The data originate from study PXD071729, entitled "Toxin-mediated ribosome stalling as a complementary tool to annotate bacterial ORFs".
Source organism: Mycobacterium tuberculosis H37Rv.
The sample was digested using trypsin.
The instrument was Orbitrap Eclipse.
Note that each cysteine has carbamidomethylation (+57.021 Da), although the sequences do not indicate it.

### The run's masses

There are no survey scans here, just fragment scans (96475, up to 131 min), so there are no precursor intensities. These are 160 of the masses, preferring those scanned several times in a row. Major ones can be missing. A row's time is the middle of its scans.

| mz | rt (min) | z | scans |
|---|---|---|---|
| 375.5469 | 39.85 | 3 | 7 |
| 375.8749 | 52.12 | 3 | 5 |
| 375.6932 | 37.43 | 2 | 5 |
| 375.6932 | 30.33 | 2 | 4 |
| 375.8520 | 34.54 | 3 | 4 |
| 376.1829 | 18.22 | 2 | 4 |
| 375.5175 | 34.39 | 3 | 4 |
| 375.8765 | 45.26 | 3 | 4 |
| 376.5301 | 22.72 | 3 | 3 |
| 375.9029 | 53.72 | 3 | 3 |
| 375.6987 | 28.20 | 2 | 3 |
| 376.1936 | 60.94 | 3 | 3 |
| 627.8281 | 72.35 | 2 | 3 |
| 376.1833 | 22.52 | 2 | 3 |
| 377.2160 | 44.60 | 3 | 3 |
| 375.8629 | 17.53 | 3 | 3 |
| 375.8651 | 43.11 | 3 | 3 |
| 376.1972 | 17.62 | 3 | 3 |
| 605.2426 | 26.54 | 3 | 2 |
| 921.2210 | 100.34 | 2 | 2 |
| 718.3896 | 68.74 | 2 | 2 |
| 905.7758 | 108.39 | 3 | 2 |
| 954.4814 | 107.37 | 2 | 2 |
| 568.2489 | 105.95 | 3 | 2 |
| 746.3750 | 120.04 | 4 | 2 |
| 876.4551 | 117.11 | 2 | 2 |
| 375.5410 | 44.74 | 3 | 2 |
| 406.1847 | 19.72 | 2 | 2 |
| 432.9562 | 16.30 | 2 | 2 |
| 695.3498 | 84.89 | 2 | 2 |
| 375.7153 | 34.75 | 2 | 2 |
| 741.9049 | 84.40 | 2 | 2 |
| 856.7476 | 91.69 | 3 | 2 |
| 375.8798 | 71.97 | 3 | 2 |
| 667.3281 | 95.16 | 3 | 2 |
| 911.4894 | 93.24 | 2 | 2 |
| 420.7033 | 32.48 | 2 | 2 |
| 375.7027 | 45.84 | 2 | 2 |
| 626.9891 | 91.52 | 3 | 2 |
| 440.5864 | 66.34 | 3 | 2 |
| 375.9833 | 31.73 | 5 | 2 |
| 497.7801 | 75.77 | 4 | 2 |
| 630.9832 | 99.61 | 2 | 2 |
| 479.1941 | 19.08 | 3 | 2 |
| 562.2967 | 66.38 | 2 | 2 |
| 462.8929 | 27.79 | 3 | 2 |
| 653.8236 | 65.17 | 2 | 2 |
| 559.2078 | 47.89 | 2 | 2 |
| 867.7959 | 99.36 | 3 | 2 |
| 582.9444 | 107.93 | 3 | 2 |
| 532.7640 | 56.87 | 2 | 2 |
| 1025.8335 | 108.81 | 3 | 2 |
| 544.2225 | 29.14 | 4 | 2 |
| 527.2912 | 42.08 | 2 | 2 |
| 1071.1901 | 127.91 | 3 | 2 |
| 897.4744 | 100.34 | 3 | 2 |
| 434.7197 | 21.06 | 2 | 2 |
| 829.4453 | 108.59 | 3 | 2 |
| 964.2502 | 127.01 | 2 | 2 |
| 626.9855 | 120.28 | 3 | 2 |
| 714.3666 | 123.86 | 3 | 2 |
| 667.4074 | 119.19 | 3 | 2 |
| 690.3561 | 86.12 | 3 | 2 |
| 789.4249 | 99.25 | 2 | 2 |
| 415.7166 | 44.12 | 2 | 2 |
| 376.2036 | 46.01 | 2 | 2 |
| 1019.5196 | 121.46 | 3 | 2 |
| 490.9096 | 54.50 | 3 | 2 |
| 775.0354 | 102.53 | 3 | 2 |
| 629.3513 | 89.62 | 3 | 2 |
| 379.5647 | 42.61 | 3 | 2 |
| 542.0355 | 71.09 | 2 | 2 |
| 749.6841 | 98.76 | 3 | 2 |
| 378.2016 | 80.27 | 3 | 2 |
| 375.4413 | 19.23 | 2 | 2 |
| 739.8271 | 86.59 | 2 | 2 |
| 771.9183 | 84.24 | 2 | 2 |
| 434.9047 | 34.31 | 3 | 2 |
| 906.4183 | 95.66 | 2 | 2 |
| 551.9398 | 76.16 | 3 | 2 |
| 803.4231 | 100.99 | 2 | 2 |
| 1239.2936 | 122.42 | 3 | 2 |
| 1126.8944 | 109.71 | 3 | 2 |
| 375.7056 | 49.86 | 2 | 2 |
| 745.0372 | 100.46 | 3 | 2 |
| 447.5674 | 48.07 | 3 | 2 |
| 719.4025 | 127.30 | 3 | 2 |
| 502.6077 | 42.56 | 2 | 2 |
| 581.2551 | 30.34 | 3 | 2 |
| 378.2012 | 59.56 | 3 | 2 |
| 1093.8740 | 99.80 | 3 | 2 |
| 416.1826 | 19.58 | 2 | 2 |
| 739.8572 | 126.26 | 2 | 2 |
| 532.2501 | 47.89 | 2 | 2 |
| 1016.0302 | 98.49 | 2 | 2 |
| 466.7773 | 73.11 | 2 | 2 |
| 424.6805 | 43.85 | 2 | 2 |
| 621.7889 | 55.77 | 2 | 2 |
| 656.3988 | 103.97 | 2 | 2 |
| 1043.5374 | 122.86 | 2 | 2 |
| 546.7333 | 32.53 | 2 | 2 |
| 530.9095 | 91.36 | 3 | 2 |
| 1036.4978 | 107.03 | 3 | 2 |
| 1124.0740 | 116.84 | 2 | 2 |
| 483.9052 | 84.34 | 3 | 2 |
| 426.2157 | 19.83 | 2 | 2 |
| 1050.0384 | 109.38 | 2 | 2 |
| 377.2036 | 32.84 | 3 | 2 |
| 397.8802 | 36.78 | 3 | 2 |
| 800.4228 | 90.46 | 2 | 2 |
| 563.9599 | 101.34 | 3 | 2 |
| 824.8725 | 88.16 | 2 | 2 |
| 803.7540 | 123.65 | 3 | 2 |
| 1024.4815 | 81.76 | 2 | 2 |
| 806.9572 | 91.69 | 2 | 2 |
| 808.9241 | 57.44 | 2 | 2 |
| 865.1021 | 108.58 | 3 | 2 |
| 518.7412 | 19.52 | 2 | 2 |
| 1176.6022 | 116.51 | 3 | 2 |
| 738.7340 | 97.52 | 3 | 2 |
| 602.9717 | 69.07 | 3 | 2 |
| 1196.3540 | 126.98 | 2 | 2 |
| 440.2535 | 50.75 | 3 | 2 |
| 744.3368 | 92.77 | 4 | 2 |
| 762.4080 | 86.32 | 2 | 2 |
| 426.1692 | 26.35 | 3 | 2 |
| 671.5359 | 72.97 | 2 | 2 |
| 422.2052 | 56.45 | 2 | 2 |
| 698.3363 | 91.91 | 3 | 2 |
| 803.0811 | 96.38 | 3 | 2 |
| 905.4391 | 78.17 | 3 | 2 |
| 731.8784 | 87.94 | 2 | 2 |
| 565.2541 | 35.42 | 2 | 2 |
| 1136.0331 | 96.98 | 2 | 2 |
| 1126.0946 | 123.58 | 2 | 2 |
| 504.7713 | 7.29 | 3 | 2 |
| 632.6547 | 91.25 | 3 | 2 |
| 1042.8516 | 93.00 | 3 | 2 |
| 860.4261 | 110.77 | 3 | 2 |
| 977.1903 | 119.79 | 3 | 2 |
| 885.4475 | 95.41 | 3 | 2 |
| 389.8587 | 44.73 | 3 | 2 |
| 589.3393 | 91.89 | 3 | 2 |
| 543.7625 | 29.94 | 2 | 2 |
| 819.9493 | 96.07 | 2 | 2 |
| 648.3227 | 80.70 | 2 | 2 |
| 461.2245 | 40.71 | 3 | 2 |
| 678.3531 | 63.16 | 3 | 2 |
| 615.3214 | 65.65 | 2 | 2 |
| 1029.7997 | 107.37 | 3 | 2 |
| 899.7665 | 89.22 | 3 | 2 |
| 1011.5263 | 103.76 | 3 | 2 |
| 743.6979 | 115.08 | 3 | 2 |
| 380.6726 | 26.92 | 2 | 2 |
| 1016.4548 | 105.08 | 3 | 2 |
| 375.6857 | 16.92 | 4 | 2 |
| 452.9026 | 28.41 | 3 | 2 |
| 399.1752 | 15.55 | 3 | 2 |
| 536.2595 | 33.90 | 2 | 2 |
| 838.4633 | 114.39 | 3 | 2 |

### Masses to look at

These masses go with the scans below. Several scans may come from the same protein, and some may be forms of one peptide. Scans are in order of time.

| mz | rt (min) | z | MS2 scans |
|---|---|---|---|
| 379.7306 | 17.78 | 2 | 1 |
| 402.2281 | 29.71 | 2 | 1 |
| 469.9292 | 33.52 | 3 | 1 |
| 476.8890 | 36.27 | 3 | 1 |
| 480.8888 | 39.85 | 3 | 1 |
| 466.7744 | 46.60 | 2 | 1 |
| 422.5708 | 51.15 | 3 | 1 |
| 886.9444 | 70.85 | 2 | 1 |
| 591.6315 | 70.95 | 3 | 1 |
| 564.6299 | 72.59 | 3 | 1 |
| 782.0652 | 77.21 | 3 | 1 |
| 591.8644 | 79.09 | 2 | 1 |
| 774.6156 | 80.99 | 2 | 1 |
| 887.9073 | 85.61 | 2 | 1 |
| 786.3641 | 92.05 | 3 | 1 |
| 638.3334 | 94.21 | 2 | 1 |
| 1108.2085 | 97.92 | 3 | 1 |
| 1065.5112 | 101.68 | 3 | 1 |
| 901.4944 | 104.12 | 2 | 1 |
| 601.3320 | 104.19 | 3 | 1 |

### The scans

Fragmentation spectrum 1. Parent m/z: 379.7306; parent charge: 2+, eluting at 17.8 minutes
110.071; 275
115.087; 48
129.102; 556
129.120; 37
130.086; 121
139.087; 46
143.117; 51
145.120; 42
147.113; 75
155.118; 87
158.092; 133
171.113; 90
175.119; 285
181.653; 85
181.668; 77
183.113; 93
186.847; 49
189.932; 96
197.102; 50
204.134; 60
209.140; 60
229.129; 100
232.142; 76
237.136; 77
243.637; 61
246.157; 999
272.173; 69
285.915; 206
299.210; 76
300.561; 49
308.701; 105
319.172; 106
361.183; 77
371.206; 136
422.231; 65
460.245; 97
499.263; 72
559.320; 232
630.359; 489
Sequences that fit:
- KAVVDAR (prob. 0.99)
From: Probable transcriptional regulatory protein Rv2603c (Rv2603c, P9WGA5)
Peak identities:
175.12: y(1)
246.16: y(2)
361.18: y(3)
460.25: y(4)
559.32: y(5)
630.36: y(6)
299.21: b(3)
158.09: y(1)-NH3
229.13: y(2)-NH3
183.11: b(2)-NH3
143.12: internal-AV-CO
171.11: internal-AV

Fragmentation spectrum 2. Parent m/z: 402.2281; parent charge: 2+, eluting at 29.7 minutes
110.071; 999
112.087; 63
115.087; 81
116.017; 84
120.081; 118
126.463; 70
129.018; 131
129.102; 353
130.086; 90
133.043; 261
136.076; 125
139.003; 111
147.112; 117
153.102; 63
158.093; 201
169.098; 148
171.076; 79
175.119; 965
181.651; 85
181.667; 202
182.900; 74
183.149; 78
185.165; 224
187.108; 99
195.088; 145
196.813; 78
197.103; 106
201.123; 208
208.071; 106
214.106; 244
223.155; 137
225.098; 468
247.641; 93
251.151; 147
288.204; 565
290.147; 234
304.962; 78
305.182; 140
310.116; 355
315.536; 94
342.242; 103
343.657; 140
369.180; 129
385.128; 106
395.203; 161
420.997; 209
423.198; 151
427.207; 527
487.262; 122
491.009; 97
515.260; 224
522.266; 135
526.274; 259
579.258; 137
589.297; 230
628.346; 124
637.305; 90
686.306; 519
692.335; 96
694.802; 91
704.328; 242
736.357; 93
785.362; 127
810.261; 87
Sequences that fit: not identified
Part of the spectrum fits: DGHLVCVHDR (3+), giving y(1) 175.12, y(2) 290.15, b(3) 310.12, b(4) 423.20, y(3) 427.21, b(5) 522.27, y(4) 526.27, y(5) 686.31

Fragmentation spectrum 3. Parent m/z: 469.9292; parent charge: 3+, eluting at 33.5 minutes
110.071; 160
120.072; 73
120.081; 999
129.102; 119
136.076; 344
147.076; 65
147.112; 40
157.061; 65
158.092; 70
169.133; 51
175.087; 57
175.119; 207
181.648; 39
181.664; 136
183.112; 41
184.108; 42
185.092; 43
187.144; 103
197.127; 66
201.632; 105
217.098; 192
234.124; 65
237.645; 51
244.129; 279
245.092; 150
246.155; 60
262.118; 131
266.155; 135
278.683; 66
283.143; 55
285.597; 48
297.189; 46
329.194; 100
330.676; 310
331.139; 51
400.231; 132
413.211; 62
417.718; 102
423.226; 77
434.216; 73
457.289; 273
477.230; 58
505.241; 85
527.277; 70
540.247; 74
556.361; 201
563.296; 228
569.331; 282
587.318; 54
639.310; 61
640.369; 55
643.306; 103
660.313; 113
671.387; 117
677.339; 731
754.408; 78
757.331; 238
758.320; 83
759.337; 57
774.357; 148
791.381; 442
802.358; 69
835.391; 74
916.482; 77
Sequences that fit:
- QIIHGTSDVGRPK (prob. 0.99)
From: Probable adenylyltransferase/sulfurtransferase MoeZ (moeB2, L7N674)
Peak identities:
147.11: y(1)
457.29: y(4)
556.36: y(5)
278.68: y(5)++
671.39: y(6)
916.48: y(9)
527.28: y(10)++
640.37: y(12)++
129.10: y(1)-H2O
237.65: b(4)-H2O++
266.16: b(5)-H2O++
835.39: b(8)-NH3
110.07: imm. H

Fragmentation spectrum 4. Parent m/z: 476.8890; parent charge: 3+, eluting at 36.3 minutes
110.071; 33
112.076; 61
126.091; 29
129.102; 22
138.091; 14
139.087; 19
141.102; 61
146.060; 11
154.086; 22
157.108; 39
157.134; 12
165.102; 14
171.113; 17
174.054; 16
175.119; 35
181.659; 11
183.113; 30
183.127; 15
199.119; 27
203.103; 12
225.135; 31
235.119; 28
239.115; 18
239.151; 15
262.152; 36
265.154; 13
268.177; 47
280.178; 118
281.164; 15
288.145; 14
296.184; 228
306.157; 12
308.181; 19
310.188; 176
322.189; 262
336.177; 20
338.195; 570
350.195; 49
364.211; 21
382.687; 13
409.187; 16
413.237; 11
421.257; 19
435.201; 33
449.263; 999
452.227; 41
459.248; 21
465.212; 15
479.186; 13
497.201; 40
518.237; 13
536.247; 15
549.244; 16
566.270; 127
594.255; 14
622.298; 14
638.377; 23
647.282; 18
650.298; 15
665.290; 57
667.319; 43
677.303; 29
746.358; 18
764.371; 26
Sequences that fit:
- APHTEEPTNW[+3.9949]SR (prob. 0.90)
From: RNA polymerase-binding transcription factor CarD (carD, P9WJG3)
Peak identities:
175.12: y(1)
262.15: y(2)
452.23: y(3)
566.27: y(4)
667.32: y(5)
764.37: y(6)
382.69: y(6)++
306.16: b(3)
536.25: b(5)
665.29: b(6)
157.11: y(1)-H2O
435.20: y(3)-NH3
549.24: y(4)-NH3
650.30: y(5)-NH3
746.36: y(6)-H2O
288.15: b(3)-H2O
518.24: b(5)-H2O
647.28: b(6)-H2O
141.10: a(2)
110.07: imm. H

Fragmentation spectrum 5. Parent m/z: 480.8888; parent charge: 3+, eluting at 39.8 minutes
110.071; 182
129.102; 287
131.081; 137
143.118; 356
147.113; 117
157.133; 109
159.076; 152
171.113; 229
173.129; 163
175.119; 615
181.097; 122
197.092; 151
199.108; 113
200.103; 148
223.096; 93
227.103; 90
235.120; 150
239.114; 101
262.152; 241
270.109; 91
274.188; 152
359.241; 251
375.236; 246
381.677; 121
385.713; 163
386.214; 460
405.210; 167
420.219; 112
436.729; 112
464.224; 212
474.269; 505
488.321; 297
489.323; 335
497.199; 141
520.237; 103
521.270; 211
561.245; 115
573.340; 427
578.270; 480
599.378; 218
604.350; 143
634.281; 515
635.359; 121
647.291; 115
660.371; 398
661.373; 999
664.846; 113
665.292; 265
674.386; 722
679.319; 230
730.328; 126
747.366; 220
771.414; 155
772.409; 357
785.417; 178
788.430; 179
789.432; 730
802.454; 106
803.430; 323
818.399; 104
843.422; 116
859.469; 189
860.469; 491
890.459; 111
Compared with scan 4, this peptide measures about 12.00 Da heavier. The peaks in common include that scan's b(6), y(1) and y(2). Moved by the same mass: that scan's y(3) to 464.22, y(4) to 578.27, y(5) to 679.32.
Sequences that fit:
- APHTEEPTNW[+15.9949]SR (prob. 0.90)
From: RNA polymerase-binding transcription factor CarD (carD, P9WJG3)
Peak identities:
175.12: y(1)
262.15: y(2)
464.22: y(3)
578.27: y(4)
679.32: y(5)
665.29: b(6)
381.68: b(7)++
561.25: y(4)-NH3
110.07: imm. H

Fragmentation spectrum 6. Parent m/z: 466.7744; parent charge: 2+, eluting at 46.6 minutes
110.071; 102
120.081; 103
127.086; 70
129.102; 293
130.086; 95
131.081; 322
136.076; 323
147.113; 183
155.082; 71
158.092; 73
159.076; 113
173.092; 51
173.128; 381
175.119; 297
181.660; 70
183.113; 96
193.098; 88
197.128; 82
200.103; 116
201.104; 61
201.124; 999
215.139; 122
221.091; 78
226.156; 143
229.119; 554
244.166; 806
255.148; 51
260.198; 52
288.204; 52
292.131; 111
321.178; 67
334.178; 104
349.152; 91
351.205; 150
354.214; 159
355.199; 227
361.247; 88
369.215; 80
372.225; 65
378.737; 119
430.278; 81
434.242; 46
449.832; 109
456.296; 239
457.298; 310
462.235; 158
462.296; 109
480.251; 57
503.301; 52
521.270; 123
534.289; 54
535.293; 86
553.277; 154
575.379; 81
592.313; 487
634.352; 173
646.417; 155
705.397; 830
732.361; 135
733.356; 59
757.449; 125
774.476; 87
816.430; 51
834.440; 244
Sequences that fit:
- SAQALTTLK (prob. 0.90)
From: Probable adenylyltransferase/sulfurtransferase MoeZ (moeB2, L7N674)
Peak identities:
147.11: y(1)
260.20: y(2)
361.25: y(3)
462.30: y(4)
575.38: y(5)
646.42: y(6)
774.48: y(7)
159.08: b(2)
129.10: y(1)-H2O
130.09: y(1)-NH3
757.45: y(7)-NH3
378.74: y(7)-H2O++
131.08: a(2)

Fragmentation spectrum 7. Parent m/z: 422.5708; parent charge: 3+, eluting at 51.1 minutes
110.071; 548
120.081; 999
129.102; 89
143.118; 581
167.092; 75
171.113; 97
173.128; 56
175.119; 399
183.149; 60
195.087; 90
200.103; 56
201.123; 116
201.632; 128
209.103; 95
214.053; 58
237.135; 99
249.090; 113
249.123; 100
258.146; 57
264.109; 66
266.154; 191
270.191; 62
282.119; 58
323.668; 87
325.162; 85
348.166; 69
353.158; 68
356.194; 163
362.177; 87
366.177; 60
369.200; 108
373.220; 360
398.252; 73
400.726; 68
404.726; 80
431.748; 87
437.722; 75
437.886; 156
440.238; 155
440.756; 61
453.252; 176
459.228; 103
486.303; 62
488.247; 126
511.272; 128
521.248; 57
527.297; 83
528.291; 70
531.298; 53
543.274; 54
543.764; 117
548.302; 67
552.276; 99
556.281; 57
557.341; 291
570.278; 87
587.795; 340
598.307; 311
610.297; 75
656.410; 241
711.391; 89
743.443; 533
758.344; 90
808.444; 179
Sequences that fit:
- GLASGHSVAIPTR (prob. 0.99)
From: Probable protease II PtrBa [first part] (Oligopeptidase B) (ptrBa, P71835)
Peak identities:
175.12: y(1)
373.22: y(3)
486.30: y(4)
557.34: y(5)
656.41: y(6)
743.44: y(7)
440.76: y(8)++
548.30: y(11)++
171.11: b(2)
610.30: b(7)
356.19: y(3)-NH3
431.75: y(8)-H2O++
143.12: a(2)
258.15: internal-SVA
264.11: internal-SGH-H2O
282.12: internal-SGH
353.16: internal-ASGH
110.07: imm. H
Likely co-fragmented peptide: TM[+15.9949]IPPLSAAGHR (3+), giving b(2) 249.09, b(3) 362.18, y(3) 369.20, y(4) 440.24, b(4) 459.23, y(5) 511.27, b(5) 556.28, y(6) 598.31, y(7) 711.39, y(8) 808.44

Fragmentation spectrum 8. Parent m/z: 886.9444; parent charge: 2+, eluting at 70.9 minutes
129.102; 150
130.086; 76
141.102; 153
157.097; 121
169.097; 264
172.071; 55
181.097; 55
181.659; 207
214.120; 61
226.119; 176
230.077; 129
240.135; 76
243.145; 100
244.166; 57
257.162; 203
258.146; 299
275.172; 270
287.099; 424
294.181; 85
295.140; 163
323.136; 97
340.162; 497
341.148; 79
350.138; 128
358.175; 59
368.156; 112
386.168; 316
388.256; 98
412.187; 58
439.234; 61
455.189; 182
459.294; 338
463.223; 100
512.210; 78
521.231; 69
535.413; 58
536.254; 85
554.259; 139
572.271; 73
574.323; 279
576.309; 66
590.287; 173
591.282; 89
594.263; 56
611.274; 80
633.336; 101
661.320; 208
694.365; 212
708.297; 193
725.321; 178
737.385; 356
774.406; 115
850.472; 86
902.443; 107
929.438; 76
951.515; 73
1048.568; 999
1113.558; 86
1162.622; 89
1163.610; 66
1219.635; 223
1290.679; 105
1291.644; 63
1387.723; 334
Sequences that fit:
- VGGGDPAGNPTLYDAIQK (prob. 0.99)
From: Probable transcriptional regulatory protein Rv2603c (Rv2603c, P9WGA5)
Peak identities:
275.17: y(2)
388.26: y(3)
459.29: y(4)
574.32: y(5)
737.39: y(6)
850.47: y(7)
951.52: y(8)
1048.57: y(9)
1162.62: y(10)
1219.64: y(11)
1290.68: y(12)
1387.72: y(13)
694.37: y(13)++
157.10: b(2)
214.12: b(3)
386.17: b(5)
554.26: b(7)
611.27: b(8)
725.32: b(9)
130.09: y(1)-NH3
257.16: y(2)-H2O
258.15: y(2)-NH3
368.16: b(5)-H2O
536.25: b(7)-H2O
708.30: b(9)-NH3
129.10: a(2)
358.18: a(5)
141.10: internal-PA-CO
169.10: internal-PA
172.07: internal-GN
226.12: internal-PAG
230.08: internal-GGD
287.10: internal-GGGD
340.16: internal-PAGN
341.15: internal-GDPA
350.14: internal-YDA
463.22: internal-LYDA
590.29: internal-PTLYD
661.32: internal-PTLYDA

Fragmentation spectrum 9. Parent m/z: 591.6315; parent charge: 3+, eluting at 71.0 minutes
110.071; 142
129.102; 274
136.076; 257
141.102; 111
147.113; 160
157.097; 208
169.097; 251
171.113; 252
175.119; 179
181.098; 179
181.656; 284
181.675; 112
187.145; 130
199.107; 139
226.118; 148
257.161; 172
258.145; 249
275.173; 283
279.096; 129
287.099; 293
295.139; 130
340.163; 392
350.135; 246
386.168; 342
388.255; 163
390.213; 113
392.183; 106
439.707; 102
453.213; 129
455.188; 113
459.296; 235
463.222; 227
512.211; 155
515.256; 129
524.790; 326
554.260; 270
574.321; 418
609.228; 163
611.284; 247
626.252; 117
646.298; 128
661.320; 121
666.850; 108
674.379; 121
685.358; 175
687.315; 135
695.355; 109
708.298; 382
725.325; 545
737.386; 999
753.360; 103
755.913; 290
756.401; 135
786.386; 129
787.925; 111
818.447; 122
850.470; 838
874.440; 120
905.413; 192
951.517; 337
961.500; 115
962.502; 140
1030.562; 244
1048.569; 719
The same neutral mass as scan 8, in a different charge state and at about the same time. Recurring here: that scan's y(2), y(3), y(4), y(5), y(6), y(7), y(8) and y(9).
Sequences that fit:
- VGGGDPAGNPTLYDAIQK (prob. 0.99)
From: Probable transcriptional regulatory protein Rv2603c (Rv2603c, P9WGA5)
Peak identities:
147.11: y(1)
275.17: y(2)
388.26: y(3)
459.30: y(4)
574.32: y(5)
737.39: y(6)
850.47: y(7)
951.52: y(8)
1048.57: y(9)
524.79: y(9)++
157.10: b(2)
386.17: b(5)
554.26: b(7)
611.28: b(8)
725.33: b(9)
257.16: y(2)-H2O
258.15: y(2)-NH3
1030.56: y(9)-H2O
685.36: y(13)-H2O++
708.30: b(9)-NH3
905.41: b(11)-H2O
129.10: a(2)
141.10: internal-PA-CO
169.10: internal-PA
171.11: internal-PT-CO
181.10: internal-PT-H2O
199.11: internal-PT
226.12: internal-PAG
279.10: internal-YD
287.10: internal-GGGD
340.16: internal-PAGN
350.14: internal-YDA
392.18: internal-LYD
463.22: internal-LYDA
661.32: internal-PTLYDA
136.08: imm. Y

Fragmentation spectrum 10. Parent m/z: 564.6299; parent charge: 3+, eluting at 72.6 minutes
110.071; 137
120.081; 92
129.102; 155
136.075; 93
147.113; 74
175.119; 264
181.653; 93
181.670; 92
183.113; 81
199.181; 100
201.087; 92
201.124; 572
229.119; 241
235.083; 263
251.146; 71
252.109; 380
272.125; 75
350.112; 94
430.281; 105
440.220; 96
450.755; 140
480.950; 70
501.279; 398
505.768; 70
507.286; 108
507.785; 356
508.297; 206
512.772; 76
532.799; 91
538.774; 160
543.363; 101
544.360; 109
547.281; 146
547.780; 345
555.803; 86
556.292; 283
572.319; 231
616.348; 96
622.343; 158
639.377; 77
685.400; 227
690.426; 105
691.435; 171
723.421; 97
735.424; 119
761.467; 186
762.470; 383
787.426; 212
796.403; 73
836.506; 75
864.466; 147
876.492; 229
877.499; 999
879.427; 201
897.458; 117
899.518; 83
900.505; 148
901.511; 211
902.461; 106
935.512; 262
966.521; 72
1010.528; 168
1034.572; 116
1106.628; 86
Sequences that fit:
- VESAAEAVAEINPHVR (prob. 0.99)
From: Probable adenylyltransferase/sulfurtransferase MoeZ (moeB2, L7N674)
Peak identities:
175.12: y(1)
508.30: y(4)
622.34: y(5)
735.42: y(6)
864.47: y(7)
935.51: y(8)
1034.57: y(9)
229.12: b(2)
440.22: b(5)-H2O
201.12: a(2)
272.13: internal-AAE
110.07: imm. H

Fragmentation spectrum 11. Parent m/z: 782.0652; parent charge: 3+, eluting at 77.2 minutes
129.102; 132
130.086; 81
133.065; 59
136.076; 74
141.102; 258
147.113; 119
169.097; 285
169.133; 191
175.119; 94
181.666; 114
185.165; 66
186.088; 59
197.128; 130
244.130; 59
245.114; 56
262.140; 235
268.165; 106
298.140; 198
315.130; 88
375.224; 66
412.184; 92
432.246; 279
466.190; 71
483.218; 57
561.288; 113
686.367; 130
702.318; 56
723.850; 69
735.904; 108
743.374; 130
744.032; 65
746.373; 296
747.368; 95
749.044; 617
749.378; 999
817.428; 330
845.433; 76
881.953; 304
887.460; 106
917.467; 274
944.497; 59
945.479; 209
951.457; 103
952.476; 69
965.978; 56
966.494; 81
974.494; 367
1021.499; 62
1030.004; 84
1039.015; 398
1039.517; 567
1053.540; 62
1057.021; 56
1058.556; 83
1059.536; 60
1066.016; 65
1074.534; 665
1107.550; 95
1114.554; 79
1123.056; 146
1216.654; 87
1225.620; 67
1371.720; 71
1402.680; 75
Sequences that fit:
- VPAENAEYVGVRDVVGQEGLDK (prob. 0.99)
From: RNA polymerase-binding transcription factor CarD (carD, P9WJG3)
Peak identities:
147.11: y(1)
262.14: y(2)
375.22: y(3)
432.25: y(4)
561.29: y(5)
746.37: y(7)
845.43: y(8)
944.50: y(9)
1059.54: y(10)
1371.72: y(13)
686.37: y(13)++
735.90: y(14)++
817.43: y(15)++
881.95: y(16)++
917.47: y(17)++
974.49: y(18)++
1039.02: y(19)++
1074.53: y(20)++
1123.06: y(21)++
749.04: y(21)+++
197.13: b(2)
268.17: b(3)
129.10: y(1)-H2O
130.09: y(1)-NH3
244.13: y(2)-H2O
245.11: y(2)-NH3
965.98: y(18)-NH3++
1030.00: y(19)-H2O++
1066.02: y(20)-NH3++
1114.55: y(21)-NH3++
169.13: a(2)
141.10: internal-PA-CO
169.10: internal-PA
186.09: internal-NA
298.14: internal-PAE
315.13: internal-AEN
412.18: internal-PAEN
483.22: internal-PAENA
136.08: imm. Y
749.38: y(21)+++ isotope
1039.52: y(19)++ isotope

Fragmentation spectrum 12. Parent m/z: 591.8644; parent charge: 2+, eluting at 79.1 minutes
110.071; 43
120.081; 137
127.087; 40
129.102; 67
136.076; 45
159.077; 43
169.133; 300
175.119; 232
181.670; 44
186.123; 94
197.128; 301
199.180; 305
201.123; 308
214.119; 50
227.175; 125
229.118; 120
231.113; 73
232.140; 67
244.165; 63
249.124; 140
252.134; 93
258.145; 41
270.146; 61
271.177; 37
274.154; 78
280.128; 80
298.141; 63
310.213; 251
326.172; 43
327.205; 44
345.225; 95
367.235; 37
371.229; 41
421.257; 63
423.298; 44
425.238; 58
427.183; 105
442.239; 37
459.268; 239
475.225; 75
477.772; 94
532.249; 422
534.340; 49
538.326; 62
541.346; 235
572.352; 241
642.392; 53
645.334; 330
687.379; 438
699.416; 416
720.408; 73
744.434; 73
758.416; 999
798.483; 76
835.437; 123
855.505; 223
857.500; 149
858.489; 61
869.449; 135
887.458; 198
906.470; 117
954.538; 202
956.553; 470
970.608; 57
Sequences that fit:
- LLTGVGTPLVGR (prob. 0.99)
From: Probable adenylyltransferase/sulfurtransferase MoeZ (moeB2, L7N674)
Peak identities:
175.12: y(1)
232.14: y(2)
541.35: y(5)
699.42: y(7)
798.48: y(8)
855.51: y(9)
956.55: y(10)
227.18: b(2)
310.21: b(3)-H2O
367.24: b(4)-H2O
199.18: a(2)
214.12: internal-GVG
258.15: internal-TGV
371.23: internal-LTGV
Likely co-fragmented peptide: DIPVLIGGGGER (2+), giving b(2) 229.12, b(3) 326.17, b(4) 425.24, y(5) 475.23, y(6) 532.25, b(5) 538.33, y(7) 645.33, y(8) 758.42, y(10) 954.54

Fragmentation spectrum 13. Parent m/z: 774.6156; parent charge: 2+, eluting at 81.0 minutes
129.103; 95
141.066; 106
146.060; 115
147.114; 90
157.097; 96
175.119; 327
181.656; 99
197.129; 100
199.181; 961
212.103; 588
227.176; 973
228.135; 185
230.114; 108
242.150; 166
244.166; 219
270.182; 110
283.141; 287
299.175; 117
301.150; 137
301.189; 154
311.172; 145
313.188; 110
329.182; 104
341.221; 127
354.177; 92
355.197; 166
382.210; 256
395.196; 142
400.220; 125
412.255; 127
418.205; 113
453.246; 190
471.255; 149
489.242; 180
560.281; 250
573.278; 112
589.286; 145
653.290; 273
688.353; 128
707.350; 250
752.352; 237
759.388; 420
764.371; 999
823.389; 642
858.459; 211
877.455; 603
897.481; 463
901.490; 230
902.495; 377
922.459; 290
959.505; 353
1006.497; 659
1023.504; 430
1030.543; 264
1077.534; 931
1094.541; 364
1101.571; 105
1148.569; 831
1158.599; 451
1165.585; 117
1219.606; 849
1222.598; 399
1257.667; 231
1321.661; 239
Sequences that fit: no peptide assigned
Part of the spectrum fits: GTAVAAAELGFAAGADR (2+), giving y(1) 175.12, b(3) 230.11, b(4) 329.18, b(5) 400.22, y(4) 418.21, b(6) 471.26, y(5) 489.24, y(6) 560.28, y(7) 707.35, y(8) 764.37, y(9) 877.46, y(10) 1006.50, y(11) 1077.53, y(12) 1148.57, y(13) 1219.61

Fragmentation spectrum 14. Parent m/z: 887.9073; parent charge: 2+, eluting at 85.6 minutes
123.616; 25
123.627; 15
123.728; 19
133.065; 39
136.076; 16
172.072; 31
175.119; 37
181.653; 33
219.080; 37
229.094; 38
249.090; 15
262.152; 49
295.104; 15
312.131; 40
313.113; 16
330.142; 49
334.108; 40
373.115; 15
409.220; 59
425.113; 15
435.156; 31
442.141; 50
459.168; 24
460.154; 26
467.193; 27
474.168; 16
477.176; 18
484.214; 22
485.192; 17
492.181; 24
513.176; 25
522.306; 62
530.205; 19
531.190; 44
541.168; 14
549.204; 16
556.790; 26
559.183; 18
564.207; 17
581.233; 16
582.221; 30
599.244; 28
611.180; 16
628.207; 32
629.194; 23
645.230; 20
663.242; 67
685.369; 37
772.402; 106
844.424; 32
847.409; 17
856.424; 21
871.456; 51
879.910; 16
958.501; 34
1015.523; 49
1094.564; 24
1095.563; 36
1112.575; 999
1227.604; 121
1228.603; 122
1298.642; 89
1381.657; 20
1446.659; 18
Sequences that fit:
- NGGTM[+15.9949]ADPGSVSYLFSR (prob. 0.99)
From: Probable transcriptional regulatory protein Rv2603c (Rv2603c, P9WGA5)
Peak identities:
175.12: y(1)
262.15: y(2)
409.22: y(3)
522.31: y(4)
685.37: y(5)
772.40: y(6)
958.50: y(8)
1015.52: y(9)
1112.58: y(10)
556.79: y(10)++
1227.60: y(11)
1298.64: y(12)
172.07: b(2)
229.09: b(3)
330.14: b(4)
477.18: b(5)
663.24: b(7)
1094.56: y(10)-H2O
312.13: b(4)-H2O
313.11: b(4)-NH3
459.17: b(5)-H2O
460.15: b(5)-NH3
484.21: b(6)-CH4SO
530.21: b(6)-H2O
531.19: b(6)-NH3
599.24: b(7)-CH4SO
645.23: b(7)-H2O
219.08: internal-M[+15.9949]A
249.09: internal-TM[+15.9949]
334.11: internal-M[+15.9949]AD
435.16: internal-TM[+15.9949]AD
136.08: imm. Y
1228.60: y(11) isotope

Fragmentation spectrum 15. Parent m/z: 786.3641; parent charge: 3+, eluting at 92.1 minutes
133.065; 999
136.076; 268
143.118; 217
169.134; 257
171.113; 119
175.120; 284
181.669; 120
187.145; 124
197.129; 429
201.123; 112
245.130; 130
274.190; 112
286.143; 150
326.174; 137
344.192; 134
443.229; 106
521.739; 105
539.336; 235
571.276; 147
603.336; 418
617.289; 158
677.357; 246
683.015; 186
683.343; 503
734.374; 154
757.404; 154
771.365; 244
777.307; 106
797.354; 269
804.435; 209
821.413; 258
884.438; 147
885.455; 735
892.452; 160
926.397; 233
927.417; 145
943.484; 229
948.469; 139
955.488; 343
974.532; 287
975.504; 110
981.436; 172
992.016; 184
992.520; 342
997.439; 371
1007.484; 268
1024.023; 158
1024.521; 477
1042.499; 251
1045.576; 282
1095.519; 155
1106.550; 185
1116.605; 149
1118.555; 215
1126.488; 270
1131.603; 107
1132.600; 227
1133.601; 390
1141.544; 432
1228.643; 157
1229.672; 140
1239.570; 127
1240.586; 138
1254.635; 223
Sequences that fit:
- DKDSPEVIAYLEAENDYTER (prob. 0.90)
From: Probable protease II PtrBa [first part] (Oligopeptidase B) (ptrBa, P71835)
Peak identities:
175.12: y(1)
797.35: y(6)
926.40: y(7)
997.44: y(8)
1126.49: y(9)
1239.57: y(10)
771.37: b(7)
955.49: b(9)
1118.56: b(10)
136.08: imm. Y

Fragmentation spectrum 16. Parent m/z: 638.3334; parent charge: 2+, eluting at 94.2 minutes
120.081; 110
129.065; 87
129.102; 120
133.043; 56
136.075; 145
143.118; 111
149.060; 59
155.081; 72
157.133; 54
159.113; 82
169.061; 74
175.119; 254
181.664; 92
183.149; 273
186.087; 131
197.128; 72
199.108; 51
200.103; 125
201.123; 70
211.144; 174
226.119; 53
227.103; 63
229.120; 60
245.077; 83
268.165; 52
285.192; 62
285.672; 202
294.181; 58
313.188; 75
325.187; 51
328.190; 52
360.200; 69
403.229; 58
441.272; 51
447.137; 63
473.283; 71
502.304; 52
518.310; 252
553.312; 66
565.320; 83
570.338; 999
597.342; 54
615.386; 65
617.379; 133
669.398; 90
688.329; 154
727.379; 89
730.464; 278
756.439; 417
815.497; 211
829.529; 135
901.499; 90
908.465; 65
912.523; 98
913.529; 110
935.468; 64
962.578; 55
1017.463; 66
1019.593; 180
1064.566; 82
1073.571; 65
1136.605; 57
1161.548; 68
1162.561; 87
Sequences that fit:
- DSDEVLVPFVR (prob. 0.99)
From: Ribosome maturation factor RimM (rimM, P9WH19)
Peak identities:
175.12: y(1)
518.31: y(4)
617.38: y(5)
730.46: y(6)
829.53: y(7)
447.14: b(4)
120.08: imm. F
Likely co-fragmented peptide: GAALGQVELCGVSVPLNAR (3+), giving b(2) 129.07, b(3) 200.10, b(4) 313.19, y(3) 360.20, y(4) 473.28, y(5) 570.34, y(7) 756.44, y(9) 912.52

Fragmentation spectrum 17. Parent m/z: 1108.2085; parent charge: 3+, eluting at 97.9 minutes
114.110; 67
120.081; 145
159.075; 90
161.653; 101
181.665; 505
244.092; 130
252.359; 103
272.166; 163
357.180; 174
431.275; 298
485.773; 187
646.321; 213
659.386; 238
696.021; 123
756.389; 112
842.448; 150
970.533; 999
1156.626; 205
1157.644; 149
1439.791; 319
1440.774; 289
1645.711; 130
Sequences that fit:
- SALQDAGIDYESAEASFQPSVSVPVDLDGARK (prob. 0.90)
From: Probable transcriptional regulatory protein Rv2603c (Rv2603c, P9WGA5)
Peak identities:
431.28: y(4)
659.39: y(6)
970.53: y(9)
485.77: y(9)++
1156.63: y(11)
1439.79: y(14)
159.08: b(2)
272.17: b(3)
756.39: b(8)
244.09: internal-QD
357.18: internal-LQD
120.08: imm. F

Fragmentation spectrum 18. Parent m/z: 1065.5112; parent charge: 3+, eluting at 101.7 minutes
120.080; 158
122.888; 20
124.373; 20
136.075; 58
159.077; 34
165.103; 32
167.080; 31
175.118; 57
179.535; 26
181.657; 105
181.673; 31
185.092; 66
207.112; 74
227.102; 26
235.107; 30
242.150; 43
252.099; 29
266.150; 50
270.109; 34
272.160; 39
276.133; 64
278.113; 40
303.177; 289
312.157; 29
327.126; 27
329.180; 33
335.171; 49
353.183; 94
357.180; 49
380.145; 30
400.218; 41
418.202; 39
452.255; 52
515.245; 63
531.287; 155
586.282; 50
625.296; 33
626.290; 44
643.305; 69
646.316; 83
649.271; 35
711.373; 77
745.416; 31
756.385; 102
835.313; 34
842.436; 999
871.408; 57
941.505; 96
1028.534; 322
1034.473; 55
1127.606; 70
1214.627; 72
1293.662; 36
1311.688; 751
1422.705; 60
Against scan 17, this peptide measures about 128.09 Da lighter. Shared peaks include scan 17's b(2), b(3) and b(8). Moved by the same mass: scan 17's y(4) to 303.18 (y(3) here), y(6) to 531.29 (y(5) here), y(9) to 842.44 (y(8) here), y(11) to 1028.53 (y(10) here), y(14) to 1311.69 (y(13) here).
Sequences that fit:
- SALQDAGIDYESAEASFQPSVSVPVDLDGAR (prob. 0.99)
From: Probable transcriptional regulatory protein Rv2603c (Rv2603c, P9WGA5)
Peak identities:
175.12: y(1)
303.18: y(3)
418.20: y(4)
531.29: y(5)
266.15: y(5)++
646.32: y(6)
842.44: y(8)
941.51: y(9)
1028.53: y(10)
1127.61: y(11)
1214.63: y(12)
1311.69: y(13)
159.08: b(2)
272.16: b(3)
400.22: b(4)
515.25: b(5)
586.28: b(6)
643.31: b(7)
756.39: b(8)
871.41: b(9)
1034.47: b(10)
1293.66: y(13)-H2O
1422.71: y(14)-NH3
711.37: y(14)-H2O++
625.30: b(7)-H2O
167.08: internal-PS-H2O
185.09: internal-PS
207.11: internal-SF-CO
235.11: internal-SF
242.15: internal-LQ
276.13: internal-FQ
312.16: internal-PVD
380.15: internal-YES
120.08: imm. F
136.08: imm. Y

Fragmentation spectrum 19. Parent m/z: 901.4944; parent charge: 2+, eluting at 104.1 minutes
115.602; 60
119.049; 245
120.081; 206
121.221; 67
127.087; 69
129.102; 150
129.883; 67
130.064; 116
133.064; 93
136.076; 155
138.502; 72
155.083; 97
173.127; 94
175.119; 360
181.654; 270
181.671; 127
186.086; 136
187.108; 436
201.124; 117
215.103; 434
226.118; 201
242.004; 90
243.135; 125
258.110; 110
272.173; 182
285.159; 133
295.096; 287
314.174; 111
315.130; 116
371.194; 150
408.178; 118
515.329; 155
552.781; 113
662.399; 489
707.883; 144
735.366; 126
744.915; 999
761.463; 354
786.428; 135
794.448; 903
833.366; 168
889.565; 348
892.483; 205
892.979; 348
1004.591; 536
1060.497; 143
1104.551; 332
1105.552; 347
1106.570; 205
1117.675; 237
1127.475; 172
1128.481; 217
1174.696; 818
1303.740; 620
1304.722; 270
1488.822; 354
Sequences that fit:
- DVVGQEGLDKVFQVLR (prob. 0.99)
From: RNA polymerase-binding transcription factor CarD (carD, P9WJG3)
Peak identities:
175.12: y(1)
515.33: y(4)
662.40: y(5)
761.46: y(6)
889.57: y(7)
1004.59: y(8)
1117.68: y(9)
1174.70: y(10)
1303.74: y(11)
1488.82: y(13)
744.92: y(13)++
794.45: y(14)++
215.10: b(2)
314.17: b(3)
371.19: b(4)
707.88: y(12)-NH3++
187.11: a(2)
892.48: precursor-H2O++
892.98: precursor-NH3++
186.09: internal-GQ
258.11: internal-QE
285.16: internal-VGQ
315.13: internal-GQE
120.08: imm. F

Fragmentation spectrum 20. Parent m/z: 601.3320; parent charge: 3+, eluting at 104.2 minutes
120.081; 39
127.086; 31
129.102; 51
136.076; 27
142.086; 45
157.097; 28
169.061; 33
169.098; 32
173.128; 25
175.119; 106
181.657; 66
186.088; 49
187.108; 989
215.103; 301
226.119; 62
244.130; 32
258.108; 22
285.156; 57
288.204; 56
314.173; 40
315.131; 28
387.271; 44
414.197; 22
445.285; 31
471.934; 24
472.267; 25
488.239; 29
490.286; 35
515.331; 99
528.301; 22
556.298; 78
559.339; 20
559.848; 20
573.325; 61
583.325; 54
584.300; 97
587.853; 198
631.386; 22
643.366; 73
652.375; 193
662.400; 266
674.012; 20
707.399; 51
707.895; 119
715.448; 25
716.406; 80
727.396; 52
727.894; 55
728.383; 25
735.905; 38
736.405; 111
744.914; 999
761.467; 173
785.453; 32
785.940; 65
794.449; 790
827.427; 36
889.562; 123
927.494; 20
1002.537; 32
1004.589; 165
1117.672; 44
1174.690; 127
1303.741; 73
Same neutral mass as scan 19, at another charge and at about the same time. Recurring here: that scan's y(6), y(7), y(8), y(9), y(10), y(11), y(13)++ and y(14)++.
Sequences that fit:
- DVVGQEGLDKVFQVLR (prob. 0.99)
From: RNA polymerase-binding transcription factor CarD (carD, P9WJG3)
Peak identities:
175.12: y(1)
288.20: y(2)
387.27: y(3)
515.33: y(4)
662.40: y(5)
761.47: y(6)
889.56: y(7)
445.29: y(7)++
1004.59: y(8)
1117.67: y(9)
559.34: y(9)++
1174.69: y(10)
587.85: y(10)++
1303.74: y(11)
652.38: y(11)++
716.41: y(12)++
744.91: y(13)++
794.45: y(14)++
215.10: b(2)
314.17: b(3)
643.37: y(11)-H2O++
707.40: y(12)-H2O++
707.90: y(12)-NH3++
735.91: y(13)-H2O++
736.41: y(13)-NH3++
785.94: y(14)-NH3++
187.11: a(2)
129.10: internal-VG-CO
157.10: internal-VG
186.09: internal-GQ
244.13: internal-DK
258.11: internal-QE
285.16: internal-VGQ
315.13: internal-GQE
414.20: internal-VGQE
120.08: imm. F

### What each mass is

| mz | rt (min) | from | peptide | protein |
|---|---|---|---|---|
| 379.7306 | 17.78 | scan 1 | KAVVDAR | Rv2603c |
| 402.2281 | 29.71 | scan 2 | unlabelled | - |
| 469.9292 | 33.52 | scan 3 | QIIHGTSDVGRPK | moeB2 |
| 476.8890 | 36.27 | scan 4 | APHTEEPTNW[+3.9949]SR | carD |
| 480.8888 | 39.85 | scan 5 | APHTEEPTNW[+15.9949]SR | carD |
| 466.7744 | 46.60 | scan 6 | SAQALTTLK | moeB2 |
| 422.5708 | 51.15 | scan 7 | GLASGHSVAIPTR | ptrBa |
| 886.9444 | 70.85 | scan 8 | VGGGDPAGNPTLYDAIQK | Rv2603c |
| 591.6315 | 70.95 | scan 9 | VGGGDPAGNPTLYDAIQK | Rv2603c |
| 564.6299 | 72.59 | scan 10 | VESAAEAVAEINPHVR | moeB2 |
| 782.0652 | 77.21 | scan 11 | VPAENAEYVGVRDVVGQEGLDK | carD |
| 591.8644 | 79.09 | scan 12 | LLTGVGTPLVGR | moeB2 |
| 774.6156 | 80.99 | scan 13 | unlabelled | - |
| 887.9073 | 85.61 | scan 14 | NGGTM[+15.9949]ADPGSVSYLFSR | Rv2603c |
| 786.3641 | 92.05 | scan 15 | DKDSPEVIAYLEAENDYTER | ptrBa |
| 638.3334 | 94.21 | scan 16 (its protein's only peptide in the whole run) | DSDEVLVPFVR | rimM (rests on one peptide) |
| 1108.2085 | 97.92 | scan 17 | SALQDAGIDYESAEASFQPSVSVPVDLDGARK | Rv2603c |
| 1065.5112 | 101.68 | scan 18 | SALQDAGIDYESAEASFQPSVSVPVDLDGAR | Rv2603c |
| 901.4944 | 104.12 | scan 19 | DVVGQEGLDKVFQVLR | carD |
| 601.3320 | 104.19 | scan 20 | DVVGQEGLDKVFQVLR | carD |

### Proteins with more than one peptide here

- Scans 1, 8, 9, 14, 17 and 18: 5 peptides of Probable transcriptional regulatory protein Rv2603c (Rv2603c, P9WGA5). These scans cover residues 14-20, 38-55, 121-137 and 186-217 of its 251 residues.
- Scans 3, 6, 10 and 12: 4 peptides of Probable adenylyltransferase/sulfurtransferase MoeZ (moeB2, L7N674). These scans cover residues 84-112, 222-233 and 353-361 of its 389 residues.
- Scans 4, 5, 11, 19 and 20: 3 peptides of RNA polymerase-binding transcription factor CarD (carD, P9WJG3). These scans cover residues 48-87 of its 162 residues.
- Scans 7 and 15: 2 peptides of Probable protease II PtrBa [first part] (Oligopeptidase B) (ptrBa, P71835). These scans cover residues 36-55 and 211-223 of its 236 residues.